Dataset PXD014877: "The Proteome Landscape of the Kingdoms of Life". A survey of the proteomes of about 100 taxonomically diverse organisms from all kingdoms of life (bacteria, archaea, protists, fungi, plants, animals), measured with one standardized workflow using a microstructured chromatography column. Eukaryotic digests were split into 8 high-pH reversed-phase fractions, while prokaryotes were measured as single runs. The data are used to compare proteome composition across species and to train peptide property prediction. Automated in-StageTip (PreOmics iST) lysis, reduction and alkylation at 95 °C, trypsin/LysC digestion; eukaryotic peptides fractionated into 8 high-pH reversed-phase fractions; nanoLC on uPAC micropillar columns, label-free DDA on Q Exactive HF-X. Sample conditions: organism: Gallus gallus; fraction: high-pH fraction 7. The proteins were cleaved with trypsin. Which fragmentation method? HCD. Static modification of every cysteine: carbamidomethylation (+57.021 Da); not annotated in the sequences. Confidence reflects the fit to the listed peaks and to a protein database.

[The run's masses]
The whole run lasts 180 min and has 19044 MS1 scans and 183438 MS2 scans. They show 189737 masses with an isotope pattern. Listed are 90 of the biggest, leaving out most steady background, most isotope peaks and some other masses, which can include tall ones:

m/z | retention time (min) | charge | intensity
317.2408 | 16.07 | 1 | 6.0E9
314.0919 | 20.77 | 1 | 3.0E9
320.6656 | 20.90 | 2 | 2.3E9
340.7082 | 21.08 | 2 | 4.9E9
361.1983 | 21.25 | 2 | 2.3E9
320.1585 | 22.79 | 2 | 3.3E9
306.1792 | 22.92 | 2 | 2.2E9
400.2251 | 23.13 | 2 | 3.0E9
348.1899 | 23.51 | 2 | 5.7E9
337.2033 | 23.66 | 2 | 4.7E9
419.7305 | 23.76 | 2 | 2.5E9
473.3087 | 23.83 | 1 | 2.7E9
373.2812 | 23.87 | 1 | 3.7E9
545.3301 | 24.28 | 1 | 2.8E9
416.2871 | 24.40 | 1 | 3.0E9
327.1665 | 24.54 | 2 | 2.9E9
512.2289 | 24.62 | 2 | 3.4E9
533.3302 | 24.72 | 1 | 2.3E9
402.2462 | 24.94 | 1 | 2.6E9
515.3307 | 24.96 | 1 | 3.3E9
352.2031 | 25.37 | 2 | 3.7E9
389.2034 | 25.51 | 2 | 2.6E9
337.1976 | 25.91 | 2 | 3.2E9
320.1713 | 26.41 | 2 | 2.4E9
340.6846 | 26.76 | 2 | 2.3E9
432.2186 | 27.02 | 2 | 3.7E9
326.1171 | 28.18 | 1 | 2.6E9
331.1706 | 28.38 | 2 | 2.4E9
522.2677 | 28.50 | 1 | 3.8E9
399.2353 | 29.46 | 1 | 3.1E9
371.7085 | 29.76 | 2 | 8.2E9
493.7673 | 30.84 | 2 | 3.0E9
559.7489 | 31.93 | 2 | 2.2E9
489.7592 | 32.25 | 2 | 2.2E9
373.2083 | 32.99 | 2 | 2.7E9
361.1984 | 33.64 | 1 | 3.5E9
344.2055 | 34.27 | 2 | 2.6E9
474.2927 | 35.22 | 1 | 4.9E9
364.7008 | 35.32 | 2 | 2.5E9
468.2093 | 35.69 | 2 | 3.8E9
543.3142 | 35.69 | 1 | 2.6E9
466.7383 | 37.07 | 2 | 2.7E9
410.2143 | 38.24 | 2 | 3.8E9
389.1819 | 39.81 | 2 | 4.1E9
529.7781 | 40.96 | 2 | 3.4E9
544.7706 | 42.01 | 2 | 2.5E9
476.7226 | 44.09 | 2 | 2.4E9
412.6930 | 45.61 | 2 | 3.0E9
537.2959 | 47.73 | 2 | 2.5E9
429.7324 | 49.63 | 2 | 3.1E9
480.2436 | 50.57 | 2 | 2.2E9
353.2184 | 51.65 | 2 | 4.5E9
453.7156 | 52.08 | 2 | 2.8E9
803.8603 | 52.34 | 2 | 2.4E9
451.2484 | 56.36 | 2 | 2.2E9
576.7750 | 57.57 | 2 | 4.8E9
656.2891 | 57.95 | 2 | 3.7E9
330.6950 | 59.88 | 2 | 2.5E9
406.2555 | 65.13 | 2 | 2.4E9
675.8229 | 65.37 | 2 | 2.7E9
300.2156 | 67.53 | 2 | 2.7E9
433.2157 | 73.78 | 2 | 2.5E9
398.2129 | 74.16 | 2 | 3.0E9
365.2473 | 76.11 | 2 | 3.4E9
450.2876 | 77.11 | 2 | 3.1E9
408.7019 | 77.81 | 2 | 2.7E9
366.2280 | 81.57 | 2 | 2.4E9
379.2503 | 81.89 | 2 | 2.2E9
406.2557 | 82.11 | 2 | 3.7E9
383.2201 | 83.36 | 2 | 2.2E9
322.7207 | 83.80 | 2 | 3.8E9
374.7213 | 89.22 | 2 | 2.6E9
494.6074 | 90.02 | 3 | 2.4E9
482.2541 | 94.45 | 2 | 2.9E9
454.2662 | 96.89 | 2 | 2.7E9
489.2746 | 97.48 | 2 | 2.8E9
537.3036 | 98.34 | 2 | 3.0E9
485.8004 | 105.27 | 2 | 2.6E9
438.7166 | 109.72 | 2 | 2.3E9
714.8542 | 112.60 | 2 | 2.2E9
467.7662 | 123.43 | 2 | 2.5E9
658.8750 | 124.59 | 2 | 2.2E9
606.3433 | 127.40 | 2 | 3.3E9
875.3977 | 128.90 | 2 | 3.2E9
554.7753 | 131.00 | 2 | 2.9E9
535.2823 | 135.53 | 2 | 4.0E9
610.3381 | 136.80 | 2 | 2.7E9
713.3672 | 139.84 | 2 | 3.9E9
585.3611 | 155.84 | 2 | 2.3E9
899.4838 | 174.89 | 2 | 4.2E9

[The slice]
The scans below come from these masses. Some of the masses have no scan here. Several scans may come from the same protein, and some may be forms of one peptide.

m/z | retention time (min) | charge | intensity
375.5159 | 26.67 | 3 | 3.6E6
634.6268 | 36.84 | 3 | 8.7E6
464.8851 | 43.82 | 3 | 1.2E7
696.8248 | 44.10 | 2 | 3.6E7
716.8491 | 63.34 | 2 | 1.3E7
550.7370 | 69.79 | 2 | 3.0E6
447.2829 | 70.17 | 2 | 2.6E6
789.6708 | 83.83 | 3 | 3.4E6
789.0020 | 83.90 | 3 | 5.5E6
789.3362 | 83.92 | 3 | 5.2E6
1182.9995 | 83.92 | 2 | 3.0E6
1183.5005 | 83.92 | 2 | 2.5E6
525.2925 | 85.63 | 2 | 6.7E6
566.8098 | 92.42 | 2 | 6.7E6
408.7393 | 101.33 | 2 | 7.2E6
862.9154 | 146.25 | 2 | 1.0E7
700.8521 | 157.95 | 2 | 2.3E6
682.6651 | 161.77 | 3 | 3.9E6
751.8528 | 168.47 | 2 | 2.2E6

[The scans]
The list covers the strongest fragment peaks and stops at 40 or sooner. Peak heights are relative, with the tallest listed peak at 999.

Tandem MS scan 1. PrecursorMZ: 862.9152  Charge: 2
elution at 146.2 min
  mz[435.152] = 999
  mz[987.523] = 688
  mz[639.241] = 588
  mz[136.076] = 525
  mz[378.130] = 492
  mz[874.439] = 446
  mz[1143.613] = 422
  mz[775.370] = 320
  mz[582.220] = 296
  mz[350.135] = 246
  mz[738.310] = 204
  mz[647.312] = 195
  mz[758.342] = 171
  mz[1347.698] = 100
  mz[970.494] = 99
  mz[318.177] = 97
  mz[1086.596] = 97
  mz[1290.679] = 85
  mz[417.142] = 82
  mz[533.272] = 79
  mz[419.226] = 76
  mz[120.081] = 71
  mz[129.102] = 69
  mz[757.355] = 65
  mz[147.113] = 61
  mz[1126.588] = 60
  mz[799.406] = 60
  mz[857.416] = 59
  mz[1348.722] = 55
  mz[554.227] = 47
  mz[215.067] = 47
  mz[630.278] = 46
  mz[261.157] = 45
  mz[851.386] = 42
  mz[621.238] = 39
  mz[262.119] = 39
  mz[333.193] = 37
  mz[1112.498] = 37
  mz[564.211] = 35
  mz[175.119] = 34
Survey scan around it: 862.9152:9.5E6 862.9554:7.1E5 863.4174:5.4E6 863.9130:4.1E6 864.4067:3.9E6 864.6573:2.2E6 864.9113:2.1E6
Leading candidate: (ac)-GDYGFGVLVQNNTGNK
Certainty: 99%
Source protein: Cytoplasmic polyadenylation element binding protein 4 (CPEB4, A0A1D5P1V7)
Fragment annotation:
* 120.081 = imm. F
* 129.102 = y1-H2O
* 136.076 = imm. Y
* 147.113 = y1
* 215.067 = b2
* 261.157 = y2
* 262.119 = int(GFG)
* 318.177 = y3
* 350.135 = a3
* 378.130 = b3
* 417.142 = b4-H2O
* 419.226 = y4
* 435.152 = b4
* 533.272 = y5
* 554.227 = a5
* 564.211 = b5-H2O
* 582.220 = b5
* 639.241 = b6
* 647.312 = y6
* 738.310 = b7
* 757.355 = y7-H2O
* 758.342 = y7-NH3
* 775.370 = y7
* 851.386 = b8
* 857.416 = y8-NH3
* 874.439 = y8
* 970.494 = y9-NH3
* 987.523 = y9
* 1086.596 = y10
* 1126.588 = y11-NH3
* 1143.613 = y11
* 1290.679 = y12
* 1347.698 = y13

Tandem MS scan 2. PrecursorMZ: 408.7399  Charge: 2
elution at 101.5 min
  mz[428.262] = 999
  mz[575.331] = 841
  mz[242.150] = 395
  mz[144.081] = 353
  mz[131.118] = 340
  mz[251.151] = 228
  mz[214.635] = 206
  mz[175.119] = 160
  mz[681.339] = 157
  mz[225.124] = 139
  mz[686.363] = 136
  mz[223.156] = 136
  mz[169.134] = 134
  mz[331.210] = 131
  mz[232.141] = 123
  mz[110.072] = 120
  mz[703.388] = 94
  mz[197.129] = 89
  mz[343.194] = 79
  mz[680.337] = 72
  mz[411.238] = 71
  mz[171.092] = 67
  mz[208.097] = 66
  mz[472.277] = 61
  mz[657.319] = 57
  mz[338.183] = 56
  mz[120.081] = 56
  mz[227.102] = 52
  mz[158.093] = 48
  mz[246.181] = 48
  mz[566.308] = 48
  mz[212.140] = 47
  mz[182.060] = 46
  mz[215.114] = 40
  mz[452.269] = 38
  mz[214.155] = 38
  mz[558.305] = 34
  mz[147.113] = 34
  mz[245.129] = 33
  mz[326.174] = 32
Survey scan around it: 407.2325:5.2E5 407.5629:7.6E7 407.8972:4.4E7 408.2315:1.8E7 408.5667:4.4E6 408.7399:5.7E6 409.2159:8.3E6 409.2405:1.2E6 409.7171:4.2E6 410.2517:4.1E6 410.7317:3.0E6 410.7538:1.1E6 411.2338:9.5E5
Leading candidate: LQFPVGR
Certainty: 95%
Source protein: Histone cluster 1 H2A family member 4 (hist1h2a4, A0AC58IZF0, Danio rerio) (or a close relative)
Fragment annotation:
* 120.081 = imm. F
* 158.093 = y1-NH3
* 169.134 = int(PV-CO)
* 175.119 = y1
* 197.129 = int(PV)
* 214.155 = a2
* 214.635 = y4^2
* 215.114 = y2-NH3
* 225.124 = b2-NH3
* 232.141 = y2
* 242.150 = b2
* 245.129 = int(FP)
* 331.210 = y3
* 411.238 = y4-NH3
* 428.262 = y4
* 558.305 = y5-NH3
* 575.331 = y5
* 686.363 = y6-NH3
* 703.388 = y6

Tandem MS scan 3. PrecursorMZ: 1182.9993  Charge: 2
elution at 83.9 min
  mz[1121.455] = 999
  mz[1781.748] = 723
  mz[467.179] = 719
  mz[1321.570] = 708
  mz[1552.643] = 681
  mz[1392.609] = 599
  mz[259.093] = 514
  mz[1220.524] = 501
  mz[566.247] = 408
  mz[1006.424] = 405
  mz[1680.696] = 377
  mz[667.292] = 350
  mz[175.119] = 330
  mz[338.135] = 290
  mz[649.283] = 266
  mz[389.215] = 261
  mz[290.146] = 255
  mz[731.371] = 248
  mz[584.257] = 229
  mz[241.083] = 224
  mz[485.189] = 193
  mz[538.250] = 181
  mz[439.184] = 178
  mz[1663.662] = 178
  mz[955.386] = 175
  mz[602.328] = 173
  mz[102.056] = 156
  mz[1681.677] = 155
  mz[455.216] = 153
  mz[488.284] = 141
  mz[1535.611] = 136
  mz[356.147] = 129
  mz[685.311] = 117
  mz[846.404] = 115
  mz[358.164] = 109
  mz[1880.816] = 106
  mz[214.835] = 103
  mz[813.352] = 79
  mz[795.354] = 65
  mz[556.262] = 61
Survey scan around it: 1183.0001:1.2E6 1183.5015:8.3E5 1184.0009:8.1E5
Leading candidate: EPEEVTQCATVDCDENVVDR
Certainty: 99%
Source protein: Ral GTPase activating protein catalytic alpha subunit 1 (RALGAPA1, A0A8V0XU56)
Fragment annotation:
* 102.056 = a1
* 175.119 = y1
* 241.083 = int(EE-H2O)
* 259.093 = int(EE)
* 290.146 = y2
* 338.135 = b3-H2O
* 356.147 = b3
* 358.164 = int(EEV)
* 389.215 = y3
* 455.216 = int(PEEV)
* 467.179 = b4-H2O
* 485.189 = b4
* 488.284 = y4
* 556.262 = a5
* 566.247 = b5-H2O
* 584.257 = b5
* 602.328 = y5
* 667.292 = b6-H2O
* 685.311 = b6
* 731.371 = y6
* 795.354 = b7-H2O
* 846.404 = y7
* 955.386 = b8-H2O
* 1006.424 = y8
* 1121.455 = y9
* 1220.524 = y10
* 1321.570 = y11
* 1392.609 = y12
* 1535.611 = y13-NH3
* 1552.643 = y13
* 1663.662 = y14-NH3
* 1680.696 = y14
* 1781.748 = y15
* 1880.816 = y16

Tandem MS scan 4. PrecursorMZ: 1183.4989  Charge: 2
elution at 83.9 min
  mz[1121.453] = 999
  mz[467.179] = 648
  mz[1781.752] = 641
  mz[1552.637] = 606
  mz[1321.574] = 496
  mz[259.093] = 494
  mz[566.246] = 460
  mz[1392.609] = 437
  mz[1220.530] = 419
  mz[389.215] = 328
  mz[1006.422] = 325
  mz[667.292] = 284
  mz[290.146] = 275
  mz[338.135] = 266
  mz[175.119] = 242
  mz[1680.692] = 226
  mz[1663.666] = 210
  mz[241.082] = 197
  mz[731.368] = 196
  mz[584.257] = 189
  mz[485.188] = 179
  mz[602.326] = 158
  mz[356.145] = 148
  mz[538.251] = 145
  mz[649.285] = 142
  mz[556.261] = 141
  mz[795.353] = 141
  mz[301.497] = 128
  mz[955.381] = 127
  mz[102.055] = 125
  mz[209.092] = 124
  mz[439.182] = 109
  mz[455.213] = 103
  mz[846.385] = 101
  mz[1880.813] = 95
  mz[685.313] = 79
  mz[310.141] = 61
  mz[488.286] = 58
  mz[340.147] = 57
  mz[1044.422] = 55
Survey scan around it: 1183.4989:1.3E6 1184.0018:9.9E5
Leading candidate: EPEEVTQCATVDCDENVVDR selected as M+1
Certainty: 99%
Source protein: Ral GTPase activating protein catalytic alpha subunit 1 (RALGAPA1, A0A8V0XU56)
Fragment annotation:
* 102.055 = a1
* 175.119 = y1
* 209.092 = b2-H2O
* 241.082 = int(EE-H2O)
* 259.093 = int(EE)
* 290.146 = y2
* 338.135 = b3-H2O
* 356.145 = b3
* 389.215 = y3
* 455.213 = int(PEEV)
* 467.179 = b4-H2O
* 485.188 = b4
* 488.286 = y4
* 556.261 = a5
* 566.246 = b5-H2O
* 584.257 = b5
* 602.326 = y5
* 667.292 = b6-H2O
* 685.313 = b6
* 731.368 = y6
* 795.353 = b7-H2O
* 846.385 = y7
* 955.381 = b8-H2O
* 1006.422 = y8
* 1044.422 = b9
* 1121.453 = y9
* 1220.530 = y10
* 1321.574 = y11
* 1392.609 = y12
* 1552.637 = y13
* 1663.666 = y14-NH3
* 1680.692 = y14
* 1781.752 = y15
* 1880.813 = y16

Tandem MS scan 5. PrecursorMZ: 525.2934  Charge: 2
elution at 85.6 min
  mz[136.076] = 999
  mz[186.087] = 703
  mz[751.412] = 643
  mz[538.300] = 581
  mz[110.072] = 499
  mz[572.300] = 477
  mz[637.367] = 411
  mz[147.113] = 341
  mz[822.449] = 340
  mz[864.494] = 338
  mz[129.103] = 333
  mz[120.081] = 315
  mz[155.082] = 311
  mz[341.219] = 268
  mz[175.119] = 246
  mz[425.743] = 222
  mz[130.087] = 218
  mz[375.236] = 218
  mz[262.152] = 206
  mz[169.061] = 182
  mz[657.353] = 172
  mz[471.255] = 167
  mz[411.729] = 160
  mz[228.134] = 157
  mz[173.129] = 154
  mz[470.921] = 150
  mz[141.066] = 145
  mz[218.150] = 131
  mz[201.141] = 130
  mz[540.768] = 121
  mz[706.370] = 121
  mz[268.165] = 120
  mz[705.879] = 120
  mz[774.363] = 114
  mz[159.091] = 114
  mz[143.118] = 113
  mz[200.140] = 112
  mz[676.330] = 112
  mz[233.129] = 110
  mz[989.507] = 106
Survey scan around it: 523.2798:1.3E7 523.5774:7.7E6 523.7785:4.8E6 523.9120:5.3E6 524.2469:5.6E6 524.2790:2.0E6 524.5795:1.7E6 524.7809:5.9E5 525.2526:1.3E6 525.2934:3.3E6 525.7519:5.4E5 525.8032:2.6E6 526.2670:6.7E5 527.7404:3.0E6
Leading candidate: ANLNVYISR
Certainty: 90%
Source protein: Ral GTPase activating protein catalytic alpha subunit 1 (RALGAPA1, A0A8V0XU56)
Fragment annotation:
* 136.076 = imm. Y
* 169.061 = b2-NH3
* 175.119 = y1
* 186.087 = b2
* 200.140 = int(NL-CO)
* 228.134 = int(NL)
* 262.152 = y2
* 375.236 = y3
* 538.300 = y4
* 637.367 = y5
* 751.412 = y6
* 864.494 = y7

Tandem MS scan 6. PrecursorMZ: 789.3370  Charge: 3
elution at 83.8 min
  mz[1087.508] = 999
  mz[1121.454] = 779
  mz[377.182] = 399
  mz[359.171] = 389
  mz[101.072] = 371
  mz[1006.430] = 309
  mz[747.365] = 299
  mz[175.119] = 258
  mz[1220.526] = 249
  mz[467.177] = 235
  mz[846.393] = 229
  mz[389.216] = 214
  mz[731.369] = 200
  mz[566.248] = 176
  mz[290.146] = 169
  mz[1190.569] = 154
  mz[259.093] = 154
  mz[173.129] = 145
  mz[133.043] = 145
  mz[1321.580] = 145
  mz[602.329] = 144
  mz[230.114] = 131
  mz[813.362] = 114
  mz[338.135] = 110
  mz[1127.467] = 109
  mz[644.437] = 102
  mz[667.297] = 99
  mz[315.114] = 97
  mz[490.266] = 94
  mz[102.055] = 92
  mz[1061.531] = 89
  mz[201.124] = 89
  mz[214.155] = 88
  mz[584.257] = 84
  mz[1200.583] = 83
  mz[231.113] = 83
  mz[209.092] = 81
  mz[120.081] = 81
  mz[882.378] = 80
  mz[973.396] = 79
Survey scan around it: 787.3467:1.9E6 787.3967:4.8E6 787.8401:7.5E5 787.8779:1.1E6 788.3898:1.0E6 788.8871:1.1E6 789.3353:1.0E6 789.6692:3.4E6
Leading candidate: EPEEVTQCATVDCDENVVDR selected as M+1
Certainty: 99%
Source protein: Ral GTPase activating protein catalytic alpha subunit 1 (RALGAPA1, A0A8V0XU56)
Fragment annotation:
* 101.072 = imm. Q
* 102.055 = a1
* 133.043 = imm. C(cam)
* 173.129 = int(VT-CO)
* 175.119 = y1
* 201.124 = int(VT)
* 209.092 = b2-H2O
* 230.114 = int(TQ)
* 259.093 = int(EE)
* 290.146 = y2
* 338.135 = b3-H2O
* 389.216 = y3
* 467.177 = b4-H2O
* 566.248 = b5-H2O
* 584.257 = b5
* 602.329 = y5
* 667.297 = b6-H2O
* 731.369 = y6
* 813.362 = b7
* 846.393 = y7
* 882.378 = y15-H2O^2
* 973.396 = b8
* 1006.430 = y8
* 1121.454 = y9
* 1127.467 = b10-H2O
* 1220.526 = y10
* 1321.580 = y11

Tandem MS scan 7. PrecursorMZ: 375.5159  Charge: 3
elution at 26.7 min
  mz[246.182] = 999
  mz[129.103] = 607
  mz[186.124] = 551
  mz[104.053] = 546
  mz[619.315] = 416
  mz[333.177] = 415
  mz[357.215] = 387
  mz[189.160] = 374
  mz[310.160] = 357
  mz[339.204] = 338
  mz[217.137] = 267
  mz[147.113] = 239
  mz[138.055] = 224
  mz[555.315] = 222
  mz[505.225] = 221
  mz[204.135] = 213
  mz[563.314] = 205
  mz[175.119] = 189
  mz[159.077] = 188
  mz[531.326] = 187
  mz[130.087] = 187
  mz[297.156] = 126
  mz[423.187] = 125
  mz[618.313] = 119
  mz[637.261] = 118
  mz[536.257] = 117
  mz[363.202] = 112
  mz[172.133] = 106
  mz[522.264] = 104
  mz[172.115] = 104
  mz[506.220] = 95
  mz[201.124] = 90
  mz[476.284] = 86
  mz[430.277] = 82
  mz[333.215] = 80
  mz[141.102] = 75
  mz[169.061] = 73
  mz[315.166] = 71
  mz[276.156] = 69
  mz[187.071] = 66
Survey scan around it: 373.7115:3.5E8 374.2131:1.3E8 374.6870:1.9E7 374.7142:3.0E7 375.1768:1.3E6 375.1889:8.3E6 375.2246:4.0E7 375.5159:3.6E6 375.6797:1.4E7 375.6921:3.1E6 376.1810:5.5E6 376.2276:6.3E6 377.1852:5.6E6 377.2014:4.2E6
Leading candidate: TVASM(ox)IQDDK selected as M+1
Certainty: 45%
Source protein: Signal recognition particle receptor subunit alpha homolog (SrpRalpha, Q9U5L1, Drosophila melanogaster), if the peptide is right
Fragment annotation:
* 104.053 = imm. M
* 129.103 = y1-H2O
* 130.087 = y1-NH3
* 147.113 = y1
* 201.124 = b2
* 505.225 = y4
* 506.220 = b5
* 555.315 = b6-CH4SO
* 618.313 = y5
* 619.315 = b6

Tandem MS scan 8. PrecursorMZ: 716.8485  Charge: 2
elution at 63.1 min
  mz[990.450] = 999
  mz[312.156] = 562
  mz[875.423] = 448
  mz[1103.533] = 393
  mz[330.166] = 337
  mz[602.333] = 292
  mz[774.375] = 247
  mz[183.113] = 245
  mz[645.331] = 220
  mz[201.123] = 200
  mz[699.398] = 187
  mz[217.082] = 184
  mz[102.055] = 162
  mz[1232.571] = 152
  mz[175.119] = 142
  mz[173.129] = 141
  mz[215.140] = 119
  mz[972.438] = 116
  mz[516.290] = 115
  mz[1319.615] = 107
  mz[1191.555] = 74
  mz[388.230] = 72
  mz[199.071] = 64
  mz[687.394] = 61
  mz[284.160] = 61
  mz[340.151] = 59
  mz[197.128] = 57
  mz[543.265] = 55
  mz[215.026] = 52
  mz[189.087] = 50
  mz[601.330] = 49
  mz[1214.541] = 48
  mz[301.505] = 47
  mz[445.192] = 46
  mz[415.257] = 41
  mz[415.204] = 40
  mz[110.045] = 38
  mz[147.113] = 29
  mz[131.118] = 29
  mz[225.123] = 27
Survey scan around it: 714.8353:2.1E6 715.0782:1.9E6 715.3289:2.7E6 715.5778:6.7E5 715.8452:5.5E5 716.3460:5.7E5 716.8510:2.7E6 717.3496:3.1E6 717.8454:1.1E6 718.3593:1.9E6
Leading candidate: LSEIDTEEQNVR
Certainty: 99%
Source protein: Ral GTPase activating protein catalytic alpha subunit 1 (RALGAPA1, A0A8V0XU56)
Fragment annotation:
* 102.055 = imm. E
* 173.129 = a2
* 175.119 = y1
* 183.113 = b2-H2O
* 189.087 = int(SE-CO)
* 199.071 = int(SE-H2O)
* 201.123 = b2
* 217.082 = int(SE)
* 312.156 = b3-H2O
* 330.166 = b3
* 388.230 = y3
* 445.192 = int(SEID)
* 516.290 = y4
* 543.265 = y9-H2O^2
* 645.331 = y5
* 774.375 = y6
* 875.423 = y7
* 972.438 = y8-H2O
* 990.450 = y8
* 1103.533 = y9
* 1232.571 = y10
* 1319.615 = y11

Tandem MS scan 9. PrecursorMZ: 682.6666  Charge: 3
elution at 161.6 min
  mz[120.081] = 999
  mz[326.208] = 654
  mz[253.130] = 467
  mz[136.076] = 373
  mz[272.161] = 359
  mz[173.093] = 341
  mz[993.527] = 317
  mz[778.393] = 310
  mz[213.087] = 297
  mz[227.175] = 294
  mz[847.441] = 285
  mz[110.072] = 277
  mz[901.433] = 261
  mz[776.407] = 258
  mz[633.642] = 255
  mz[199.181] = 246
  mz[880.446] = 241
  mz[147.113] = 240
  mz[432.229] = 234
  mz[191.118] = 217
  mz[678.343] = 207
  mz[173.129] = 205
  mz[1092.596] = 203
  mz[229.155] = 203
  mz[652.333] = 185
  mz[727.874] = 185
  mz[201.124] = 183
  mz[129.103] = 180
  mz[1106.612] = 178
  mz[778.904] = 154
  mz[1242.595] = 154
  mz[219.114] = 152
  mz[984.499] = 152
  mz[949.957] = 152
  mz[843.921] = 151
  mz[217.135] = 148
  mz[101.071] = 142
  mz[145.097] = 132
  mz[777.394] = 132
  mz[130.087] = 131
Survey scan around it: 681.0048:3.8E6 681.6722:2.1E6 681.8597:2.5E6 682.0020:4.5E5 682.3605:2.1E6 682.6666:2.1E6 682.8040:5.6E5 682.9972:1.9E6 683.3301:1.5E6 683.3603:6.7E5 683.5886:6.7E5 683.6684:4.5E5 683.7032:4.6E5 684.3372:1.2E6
Leading candidate: FPDMTVIEEHANWTISR
Certainty: 90%
Source protein: Phosphatidylinositol 4,5-bisphosphate 3-kinase catalytic subunit alpha isoform (PIK3CA, O42391)
Fragment annotation:
* 110.072 = imm. H
* 120.081 = imm. F
* 217.135 = a2
* 633.642 = y16^3
* 678.343 = y11^2
* 727.874 = y12^2
* 776.407 = y6
* 778.393 = y13^2
* 843.921 = y14^2
* 847.441 = y7
* 901.433 = y15^2
* 949.957 = y16^2
* 984.499 = y8
* 1242.595 = y10

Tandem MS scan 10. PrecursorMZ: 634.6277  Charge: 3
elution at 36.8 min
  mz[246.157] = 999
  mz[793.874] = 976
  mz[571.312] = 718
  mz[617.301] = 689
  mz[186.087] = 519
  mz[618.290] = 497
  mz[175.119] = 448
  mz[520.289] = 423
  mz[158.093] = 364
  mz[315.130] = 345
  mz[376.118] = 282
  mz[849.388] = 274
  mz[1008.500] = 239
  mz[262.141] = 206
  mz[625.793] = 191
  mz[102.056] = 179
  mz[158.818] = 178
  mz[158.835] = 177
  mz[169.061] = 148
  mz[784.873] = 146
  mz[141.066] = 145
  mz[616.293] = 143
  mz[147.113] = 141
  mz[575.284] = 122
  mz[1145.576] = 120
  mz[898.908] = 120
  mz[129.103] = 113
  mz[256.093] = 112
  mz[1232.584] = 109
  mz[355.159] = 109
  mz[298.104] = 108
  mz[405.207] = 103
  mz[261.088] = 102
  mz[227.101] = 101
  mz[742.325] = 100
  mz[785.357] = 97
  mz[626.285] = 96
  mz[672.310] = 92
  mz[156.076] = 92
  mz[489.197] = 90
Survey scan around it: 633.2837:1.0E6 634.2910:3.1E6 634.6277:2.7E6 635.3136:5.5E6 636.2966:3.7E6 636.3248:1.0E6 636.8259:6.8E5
Leading candidate: NAEPEQSHSNTSTLTER selected as M+1
Certainty: 90%
Source protein: Ral GTPase activating protein catalytic alpha subunit 1 (RALGAPA1, A0A8V0XU56)
Fragment annotation:
* 102.056 = imm. E
* 158.093 = a2
* 169.061 = b2-NH3
* 175.119 = y1
* 186.087 = b2
* 227.101 = int(EP)
* 298.104 = b3-NH3
* 315.130 = b3
* 355.159 = int(PEQ)
* 405.207 = y3
* 672.310 = y12-NH3^2
* 784.873 = y14-H2O^2
* 785.357 = y14-NH3^2
* 793.874 = y14^2
* 849.388 = y15-H2O^2
* 1008.500 = y9
* 1232.584 = y11

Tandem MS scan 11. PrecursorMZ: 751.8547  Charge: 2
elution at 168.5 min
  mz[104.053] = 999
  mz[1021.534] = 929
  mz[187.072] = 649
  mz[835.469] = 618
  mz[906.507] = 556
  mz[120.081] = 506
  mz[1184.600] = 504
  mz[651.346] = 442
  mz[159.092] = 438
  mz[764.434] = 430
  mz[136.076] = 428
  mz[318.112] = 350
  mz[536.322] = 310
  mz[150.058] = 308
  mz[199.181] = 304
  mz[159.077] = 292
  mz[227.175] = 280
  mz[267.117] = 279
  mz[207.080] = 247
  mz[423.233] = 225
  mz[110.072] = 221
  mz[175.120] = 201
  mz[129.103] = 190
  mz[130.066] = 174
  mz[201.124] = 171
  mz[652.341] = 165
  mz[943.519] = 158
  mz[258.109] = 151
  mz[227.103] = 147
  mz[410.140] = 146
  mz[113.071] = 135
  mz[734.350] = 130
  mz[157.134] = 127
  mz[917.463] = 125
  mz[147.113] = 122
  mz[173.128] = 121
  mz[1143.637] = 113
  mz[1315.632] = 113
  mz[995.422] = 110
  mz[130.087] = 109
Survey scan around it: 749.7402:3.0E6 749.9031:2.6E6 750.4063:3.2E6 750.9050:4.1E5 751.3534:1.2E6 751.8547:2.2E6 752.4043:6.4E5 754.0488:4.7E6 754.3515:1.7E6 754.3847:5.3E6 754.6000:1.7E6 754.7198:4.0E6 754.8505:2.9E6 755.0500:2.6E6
Leading candidate: GEMYDAAIDLFTR selected as M+1
Certainty: 99%
Source protein: Phosphatidylinositol 4,5-bisphosphate 3-kinase catalytic subunit alpha isoform (PIK3CA, O42391)
Fragment annotation:
* 104.053 = imm. M
* 120.081 = imm. F
* 136.076 = imm. Y
* 159.077 = a2
* 175.120 = y1
* 187.072 = b2
* 258.109 = int(DAA)
* 318.112 = b3
* 410.140 = int(MYD)
* 423.233 = y3
* 536.322 = y4
* 651.346 = y5
* 764.434 = y6
* 835.469 = y7
* 906.507 = y8
* 1021.534 = y9
* 1184.600 = y10
* 1315.632 = y11

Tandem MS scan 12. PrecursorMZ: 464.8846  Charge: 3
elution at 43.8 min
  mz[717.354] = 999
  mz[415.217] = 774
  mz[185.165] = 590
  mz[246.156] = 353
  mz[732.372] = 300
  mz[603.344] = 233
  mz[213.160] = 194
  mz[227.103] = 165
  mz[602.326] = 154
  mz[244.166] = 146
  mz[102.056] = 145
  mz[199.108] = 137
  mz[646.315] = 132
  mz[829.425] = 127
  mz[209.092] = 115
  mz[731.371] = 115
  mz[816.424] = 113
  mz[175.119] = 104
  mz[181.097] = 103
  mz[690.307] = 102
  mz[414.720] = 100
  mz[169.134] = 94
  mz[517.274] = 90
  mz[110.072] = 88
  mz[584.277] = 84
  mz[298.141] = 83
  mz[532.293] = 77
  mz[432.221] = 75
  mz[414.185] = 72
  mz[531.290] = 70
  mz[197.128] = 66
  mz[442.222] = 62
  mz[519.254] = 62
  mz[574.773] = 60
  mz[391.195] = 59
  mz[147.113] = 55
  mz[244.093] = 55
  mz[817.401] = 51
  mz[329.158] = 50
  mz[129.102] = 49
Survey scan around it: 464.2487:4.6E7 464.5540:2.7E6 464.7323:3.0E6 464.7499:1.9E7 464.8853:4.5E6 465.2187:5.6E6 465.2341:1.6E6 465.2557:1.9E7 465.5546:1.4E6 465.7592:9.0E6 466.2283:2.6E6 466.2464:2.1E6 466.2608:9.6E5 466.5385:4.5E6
Leading candidate: EPEPLHSPDSER
Certainty: 99%
Source protein: Ral GTPase activating protein catalytic alpha subunit 1 (RALGAPA1, A0A8V0XU56)
Fragment annotation:
* 102.056 = a1
* 110.072 = imm. H
* 175.119 = y1
* 199.108 = a2
* 209.092 = b2-H2O
* 227.103 = b2
* 391.195 = y3
* 414.185 = y7^2
* 519.254 = y9^2
* 574.773 = y10-H2O^2
* 690.307 = y6
Likely also present: VPEAVADAR [z=2] - b2 197.128, y2 246.156, y4 432.221, y5 531.290, y6 602.326, y7 731.371

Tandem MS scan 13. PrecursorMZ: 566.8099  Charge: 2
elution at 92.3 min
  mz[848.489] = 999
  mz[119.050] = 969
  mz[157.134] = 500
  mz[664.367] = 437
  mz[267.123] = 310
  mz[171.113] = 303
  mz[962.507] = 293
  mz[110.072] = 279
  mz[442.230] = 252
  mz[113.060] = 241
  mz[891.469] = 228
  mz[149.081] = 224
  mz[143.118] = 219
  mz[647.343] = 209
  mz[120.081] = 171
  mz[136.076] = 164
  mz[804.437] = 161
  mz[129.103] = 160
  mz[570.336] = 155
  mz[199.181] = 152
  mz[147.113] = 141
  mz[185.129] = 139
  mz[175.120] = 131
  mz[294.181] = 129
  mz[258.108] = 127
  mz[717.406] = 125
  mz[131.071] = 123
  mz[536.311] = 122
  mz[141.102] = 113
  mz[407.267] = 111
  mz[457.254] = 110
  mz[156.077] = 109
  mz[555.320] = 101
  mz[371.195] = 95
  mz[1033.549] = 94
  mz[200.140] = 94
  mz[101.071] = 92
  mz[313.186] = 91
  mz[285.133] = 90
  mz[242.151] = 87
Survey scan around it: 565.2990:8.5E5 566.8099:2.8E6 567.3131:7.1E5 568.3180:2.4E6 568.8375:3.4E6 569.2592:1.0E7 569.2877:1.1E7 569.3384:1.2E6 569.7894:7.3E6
Leading candidate: VAASSFLNAPR
Certainty: 99%
Source protein: Ral GTPase activating protein catalytic alpha subunit 1 (RALGAPA1, A0A8V0XU56)
Fragment annotation:
* 120.081 = imm. F
* 143.118 = a2
* 171.113 = b2
* 175.120 = y1
* 242.151 = b3
* 457.254 = y4
* 570.336 = y5
* 717.406 = y6
* 804.437 = y7
* 891.469 = y8
* 962.507 = y9
* 1033.549 = y10

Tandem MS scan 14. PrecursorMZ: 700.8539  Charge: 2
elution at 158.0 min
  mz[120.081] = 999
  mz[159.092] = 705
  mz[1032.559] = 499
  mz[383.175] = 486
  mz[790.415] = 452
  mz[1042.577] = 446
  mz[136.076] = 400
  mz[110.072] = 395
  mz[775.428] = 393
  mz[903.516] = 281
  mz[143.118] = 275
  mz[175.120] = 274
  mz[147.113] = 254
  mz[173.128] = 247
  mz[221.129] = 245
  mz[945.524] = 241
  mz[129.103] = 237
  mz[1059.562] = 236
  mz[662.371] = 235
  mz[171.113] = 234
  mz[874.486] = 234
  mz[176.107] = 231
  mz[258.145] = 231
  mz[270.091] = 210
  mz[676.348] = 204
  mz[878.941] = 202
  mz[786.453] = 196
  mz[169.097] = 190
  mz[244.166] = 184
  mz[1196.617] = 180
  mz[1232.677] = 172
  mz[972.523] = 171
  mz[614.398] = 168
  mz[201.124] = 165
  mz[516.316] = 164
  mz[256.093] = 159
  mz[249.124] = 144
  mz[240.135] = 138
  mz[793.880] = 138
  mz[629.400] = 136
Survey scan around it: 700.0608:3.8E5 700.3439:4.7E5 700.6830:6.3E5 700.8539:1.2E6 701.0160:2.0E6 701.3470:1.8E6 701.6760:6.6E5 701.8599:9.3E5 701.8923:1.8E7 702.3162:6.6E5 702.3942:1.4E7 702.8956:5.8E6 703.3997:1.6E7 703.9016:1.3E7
Leading candidate: GDWPAVVLQMER
Certainty: 99%
Source protein: Prolyl 3-hydroxylase 1 (P3H1, Q6JHU8)
Fragment annotation:
* 159.092 = imm. W
* 175.120 = y1
* 676.348 = y5
* 874.486 = y7
* 945.524 = y8
* 1042.577 = y9

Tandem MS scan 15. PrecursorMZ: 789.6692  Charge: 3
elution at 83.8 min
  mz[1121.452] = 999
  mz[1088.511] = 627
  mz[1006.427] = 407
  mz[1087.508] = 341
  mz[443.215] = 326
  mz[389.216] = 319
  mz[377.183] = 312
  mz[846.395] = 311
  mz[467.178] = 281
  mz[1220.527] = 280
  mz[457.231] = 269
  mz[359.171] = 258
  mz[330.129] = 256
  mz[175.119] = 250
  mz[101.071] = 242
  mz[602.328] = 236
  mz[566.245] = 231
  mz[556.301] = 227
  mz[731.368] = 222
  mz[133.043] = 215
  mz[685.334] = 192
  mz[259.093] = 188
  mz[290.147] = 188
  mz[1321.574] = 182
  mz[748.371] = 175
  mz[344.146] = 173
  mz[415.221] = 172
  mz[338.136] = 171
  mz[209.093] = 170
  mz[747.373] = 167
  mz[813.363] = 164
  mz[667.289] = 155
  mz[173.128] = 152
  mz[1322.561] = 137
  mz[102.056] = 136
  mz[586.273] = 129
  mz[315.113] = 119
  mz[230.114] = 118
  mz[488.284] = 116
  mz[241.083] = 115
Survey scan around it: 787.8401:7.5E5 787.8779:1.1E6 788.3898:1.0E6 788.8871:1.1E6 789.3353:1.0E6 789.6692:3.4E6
Leading candidate: EPEEVTQCATVDCDENVVDR selected as M+2
Certainty: 98%
Source protein: Ral GTPase activating protein catalytic alpha subunit 1 (RALGAPA1, A0A8V0XU56)
Fragment annotation:
* 101.071 = imm. Q
* 102.056 = a1
* 133.043 = imm. C(cam)
* 175.119 = y1
* 209.093 = b2-H2O
* 230.114 = int(TQ)
* 241.083 = int(EE-H2O)
* 259.093 = int(EE)
* 290.147 = y2
* 338.136 = b3-H2O
* 389.216 = y3
* 467.178 = b4-H2O
* 488.284 = y4
* 566.245 = b5-H2O
* 602.328 = y5
* 667.289 = b6-H2O
* 731.368 = y6
* 813.363 = b7
* 846.395 = y7
* 1006.427 = y8
* 1121.452 = y9
* 1220.527 = y10
* 1321.574 = y11

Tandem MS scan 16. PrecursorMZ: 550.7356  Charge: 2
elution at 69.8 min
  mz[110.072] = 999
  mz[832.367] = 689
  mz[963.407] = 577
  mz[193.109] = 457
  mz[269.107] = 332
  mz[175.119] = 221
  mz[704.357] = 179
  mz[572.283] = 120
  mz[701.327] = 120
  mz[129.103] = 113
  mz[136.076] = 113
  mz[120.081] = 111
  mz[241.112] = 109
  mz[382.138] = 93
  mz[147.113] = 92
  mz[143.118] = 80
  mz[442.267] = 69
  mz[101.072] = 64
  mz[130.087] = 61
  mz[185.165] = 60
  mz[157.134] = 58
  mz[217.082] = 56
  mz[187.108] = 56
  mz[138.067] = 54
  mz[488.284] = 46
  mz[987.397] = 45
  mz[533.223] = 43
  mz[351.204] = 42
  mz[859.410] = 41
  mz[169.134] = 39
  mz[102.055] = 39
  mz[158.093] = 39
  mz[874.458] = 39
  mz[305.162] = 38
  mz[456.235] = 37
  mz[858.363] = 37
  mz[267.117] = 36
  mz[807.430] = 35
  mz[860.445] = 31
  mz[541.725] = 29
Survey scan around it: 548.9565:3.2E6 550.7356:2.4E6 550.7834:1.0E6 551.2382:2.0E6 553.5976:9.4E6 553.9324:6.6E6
Leading candidate: HMMESYFR
Certainty: 99%
Source protein: Prolyl 3-hydroxylase 1 (P3H1, Q6JHU8)
Fragment annotation:
* 102.055 = imm. E
* 110.072 = imm. H
* 120.081 = imm. F
* 136.076 = imm. Y
* 158.093 = y1-NH3
* 175.119 = y1
* 217.082 = int(ES)
* 241.112 = a2
* 269.107 = b2
* 305.162 = y2-NH3
* 382.138 = b3-H2O
* 572.283 = y4
* 701.327 = y5
* 832.367 = y6
* 963.407 = y7

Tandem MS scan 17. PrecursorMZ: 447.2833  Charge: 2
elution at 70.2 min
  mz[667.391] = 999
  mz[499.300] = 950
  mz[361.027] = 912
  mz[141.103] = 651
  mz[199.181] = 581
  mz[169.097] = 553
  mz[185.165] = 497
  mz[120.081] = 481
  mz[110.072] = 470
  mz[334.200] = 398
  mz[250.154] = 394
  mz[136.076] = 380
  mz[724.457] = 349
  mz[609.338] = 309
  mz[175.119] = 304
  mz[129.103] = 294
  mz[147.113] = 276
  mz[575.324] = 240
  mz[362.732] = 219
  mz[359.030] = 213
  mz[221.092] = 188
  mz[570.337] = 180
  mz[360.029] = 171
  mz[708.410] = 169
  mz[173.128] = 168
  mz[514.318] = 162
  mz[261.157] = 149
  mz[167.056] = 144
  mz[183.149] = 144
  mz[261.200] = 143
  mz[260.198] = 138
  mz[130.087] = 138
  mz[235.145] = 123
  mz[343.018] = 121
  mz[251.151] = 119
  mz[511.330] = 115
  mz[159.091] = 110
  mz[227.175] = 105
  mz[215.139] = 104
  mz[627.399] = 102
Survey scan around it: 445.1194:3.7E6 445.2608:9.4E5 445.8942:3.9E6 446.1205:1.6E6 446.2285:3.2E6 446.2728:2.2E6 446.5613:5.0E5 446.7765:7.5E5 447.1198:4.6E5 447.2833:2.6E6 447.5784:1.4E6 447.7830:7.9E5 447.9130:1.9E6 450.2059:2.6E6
Leading candidate: unknown

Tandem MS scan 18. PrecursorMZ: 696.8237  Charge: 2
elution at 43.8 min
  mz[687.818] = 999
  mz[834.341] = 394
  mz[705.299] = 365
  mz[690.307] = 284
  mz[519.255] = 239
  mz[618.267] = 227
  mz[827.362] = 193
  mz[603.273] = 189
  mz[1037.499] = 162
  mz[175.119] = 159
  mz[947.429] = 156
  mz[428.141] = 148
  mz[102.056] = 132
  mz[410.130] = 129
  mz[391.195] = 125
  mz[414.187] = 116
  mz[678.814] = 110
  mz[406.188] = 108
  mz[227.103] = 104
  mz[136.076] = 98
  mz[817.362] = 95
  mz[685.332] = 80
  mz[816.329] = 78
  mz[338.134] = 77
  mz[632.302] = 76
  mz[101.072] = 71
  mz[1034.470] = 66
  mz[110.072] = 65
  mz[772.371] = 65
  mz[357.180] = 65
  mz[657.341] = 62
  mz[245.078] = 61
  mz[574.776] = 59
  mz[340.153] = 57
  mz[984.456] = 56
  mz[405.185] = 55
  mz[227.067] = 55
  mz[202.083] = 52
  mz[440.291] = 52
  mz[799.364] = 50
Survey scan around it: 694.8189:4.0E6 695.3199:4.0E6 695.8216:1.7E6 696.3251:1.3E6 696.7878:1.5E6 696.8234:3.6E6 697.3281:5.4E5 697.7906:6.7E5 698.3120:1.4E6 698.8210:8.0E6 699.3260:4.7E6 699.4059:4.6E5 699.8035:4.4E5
Same neutral mass as scan 12, in a different charge state and at about the same time. The peaks in common include scan 12's b2, y1, y3, y6, y7^2 and y9^2.
Leading candidate: EPEPLHSPDSER
Certainty: 99%
Source protein: Ral GTPase activating protein catalytic alpha subunit 1 (RALGAPA1, A0A8V0XU56)
Fragment annotation:
* 102.056 = a1
* 110.072 = imm. H
* 175.119 = y1
* 227.103 = b2
* 338.134 = b3-H2O
* 391.195 = y3
* 405.185 = y7-H2O^2
* 414.187 = y7^2
* 519.255 = y9^2
* 574.776 = y10-H2O^2
* 603.273 = y5
* 632.302 = y11^2
* 685.332 = b6-H2O
* 687.818 = prec-H2O^2
* 690.307 = y6
* 772.371 = b7-H2O
* 827.362 = y7
* 1037.499 = y9

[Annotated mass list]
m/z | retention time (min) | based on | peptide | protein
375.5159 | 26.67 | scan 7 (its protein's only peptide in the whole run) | TVASM(ox)IQDDK selected as M+1 (only a guess) | SrpRalpha, if the peptide is right (rests on one peptide)
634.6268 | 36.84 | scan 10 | NAEPEQSHSNTSTLTER selected as M+1 | RALGAPA1
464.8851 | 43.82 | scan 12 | EPEPLHSPDSER | RALGAPA1
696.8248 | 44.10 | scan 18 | EPEPLHSPDSER | RALGAPA1
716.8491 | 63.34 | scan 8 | LSEIDTEEQNVR | RALGAPA1
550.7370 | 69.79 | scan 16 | HMMESYFR | P3H1
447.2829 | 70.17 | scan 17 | unknown | -
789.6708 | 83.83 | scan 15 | EPEEVTQCATVDCDENVVDR selected as M+2 | RALGAPA1
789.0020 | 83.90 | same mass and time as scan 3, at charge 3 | EPEEVTQCATVDCDENVVDR | RALGAPA1
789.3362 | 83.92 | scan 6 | EPEEVTQCATVDCDENVVDR selected as M+1 | RALGAPA1
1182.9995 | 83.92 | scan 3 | EPEEVTQCATVDCDENVVDR | RALGAPA1
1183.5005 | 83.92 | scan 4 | EPEEVTQCATVDCDENVVDR selected as M+1 | RALGAPA1
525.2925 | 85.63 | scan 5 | ANLNVYISR | RALGAPA1
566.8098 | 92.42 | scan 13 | VAASSFLNAPR | RALGAPA1
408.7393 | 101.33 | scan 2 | LQFPVGR | hist1h2a4 (or a close relative)
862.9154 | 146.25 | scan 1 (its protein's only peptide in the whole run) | (ac)-GDYGFGVLVQNNTGNK | CPEB4 (rests on one peptide)
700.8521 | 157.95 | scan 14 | GDWPAVVLQMER | P3H1
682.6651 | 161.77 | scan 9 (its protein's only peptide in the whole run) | FPDMTVIEEHANWTISR | PIK3CA (rests on one peptide)
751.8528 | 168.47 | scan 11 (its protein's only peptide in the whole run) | GEMYDAAIDLFTR selected as M+1 | PIK3CA (rests on one peptide)

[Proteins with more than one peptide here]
- Scans 3, 4, 5, 6, 8, 10, 12, 13, 15 and 18: 6 peptides of Ral GTPase activating protein catalytic alpha subunit 1 (RALGAPA1, A0A8V0XU56). These scans cover residues 360-376, 451-470, 508-519, 629-637, 1775-1785 and 2026-2037 of its 2642 residues.
- Scans 9 and 11: 2 peptides of Phosphatidylinositol 4,5-bisphosphate 3-kinase catalytic subunit alpha isoform (PIK3CA, O42391). These scans cover residues 486-502 and 887-899 of its 1068 residues.
- Scans 14 and 16: 2 peptides of Prolyl 3-hydroxylase 1 (P3H1, Q6JHU8). These scans cover residues 50-61 and 540-547 of its 725 residues.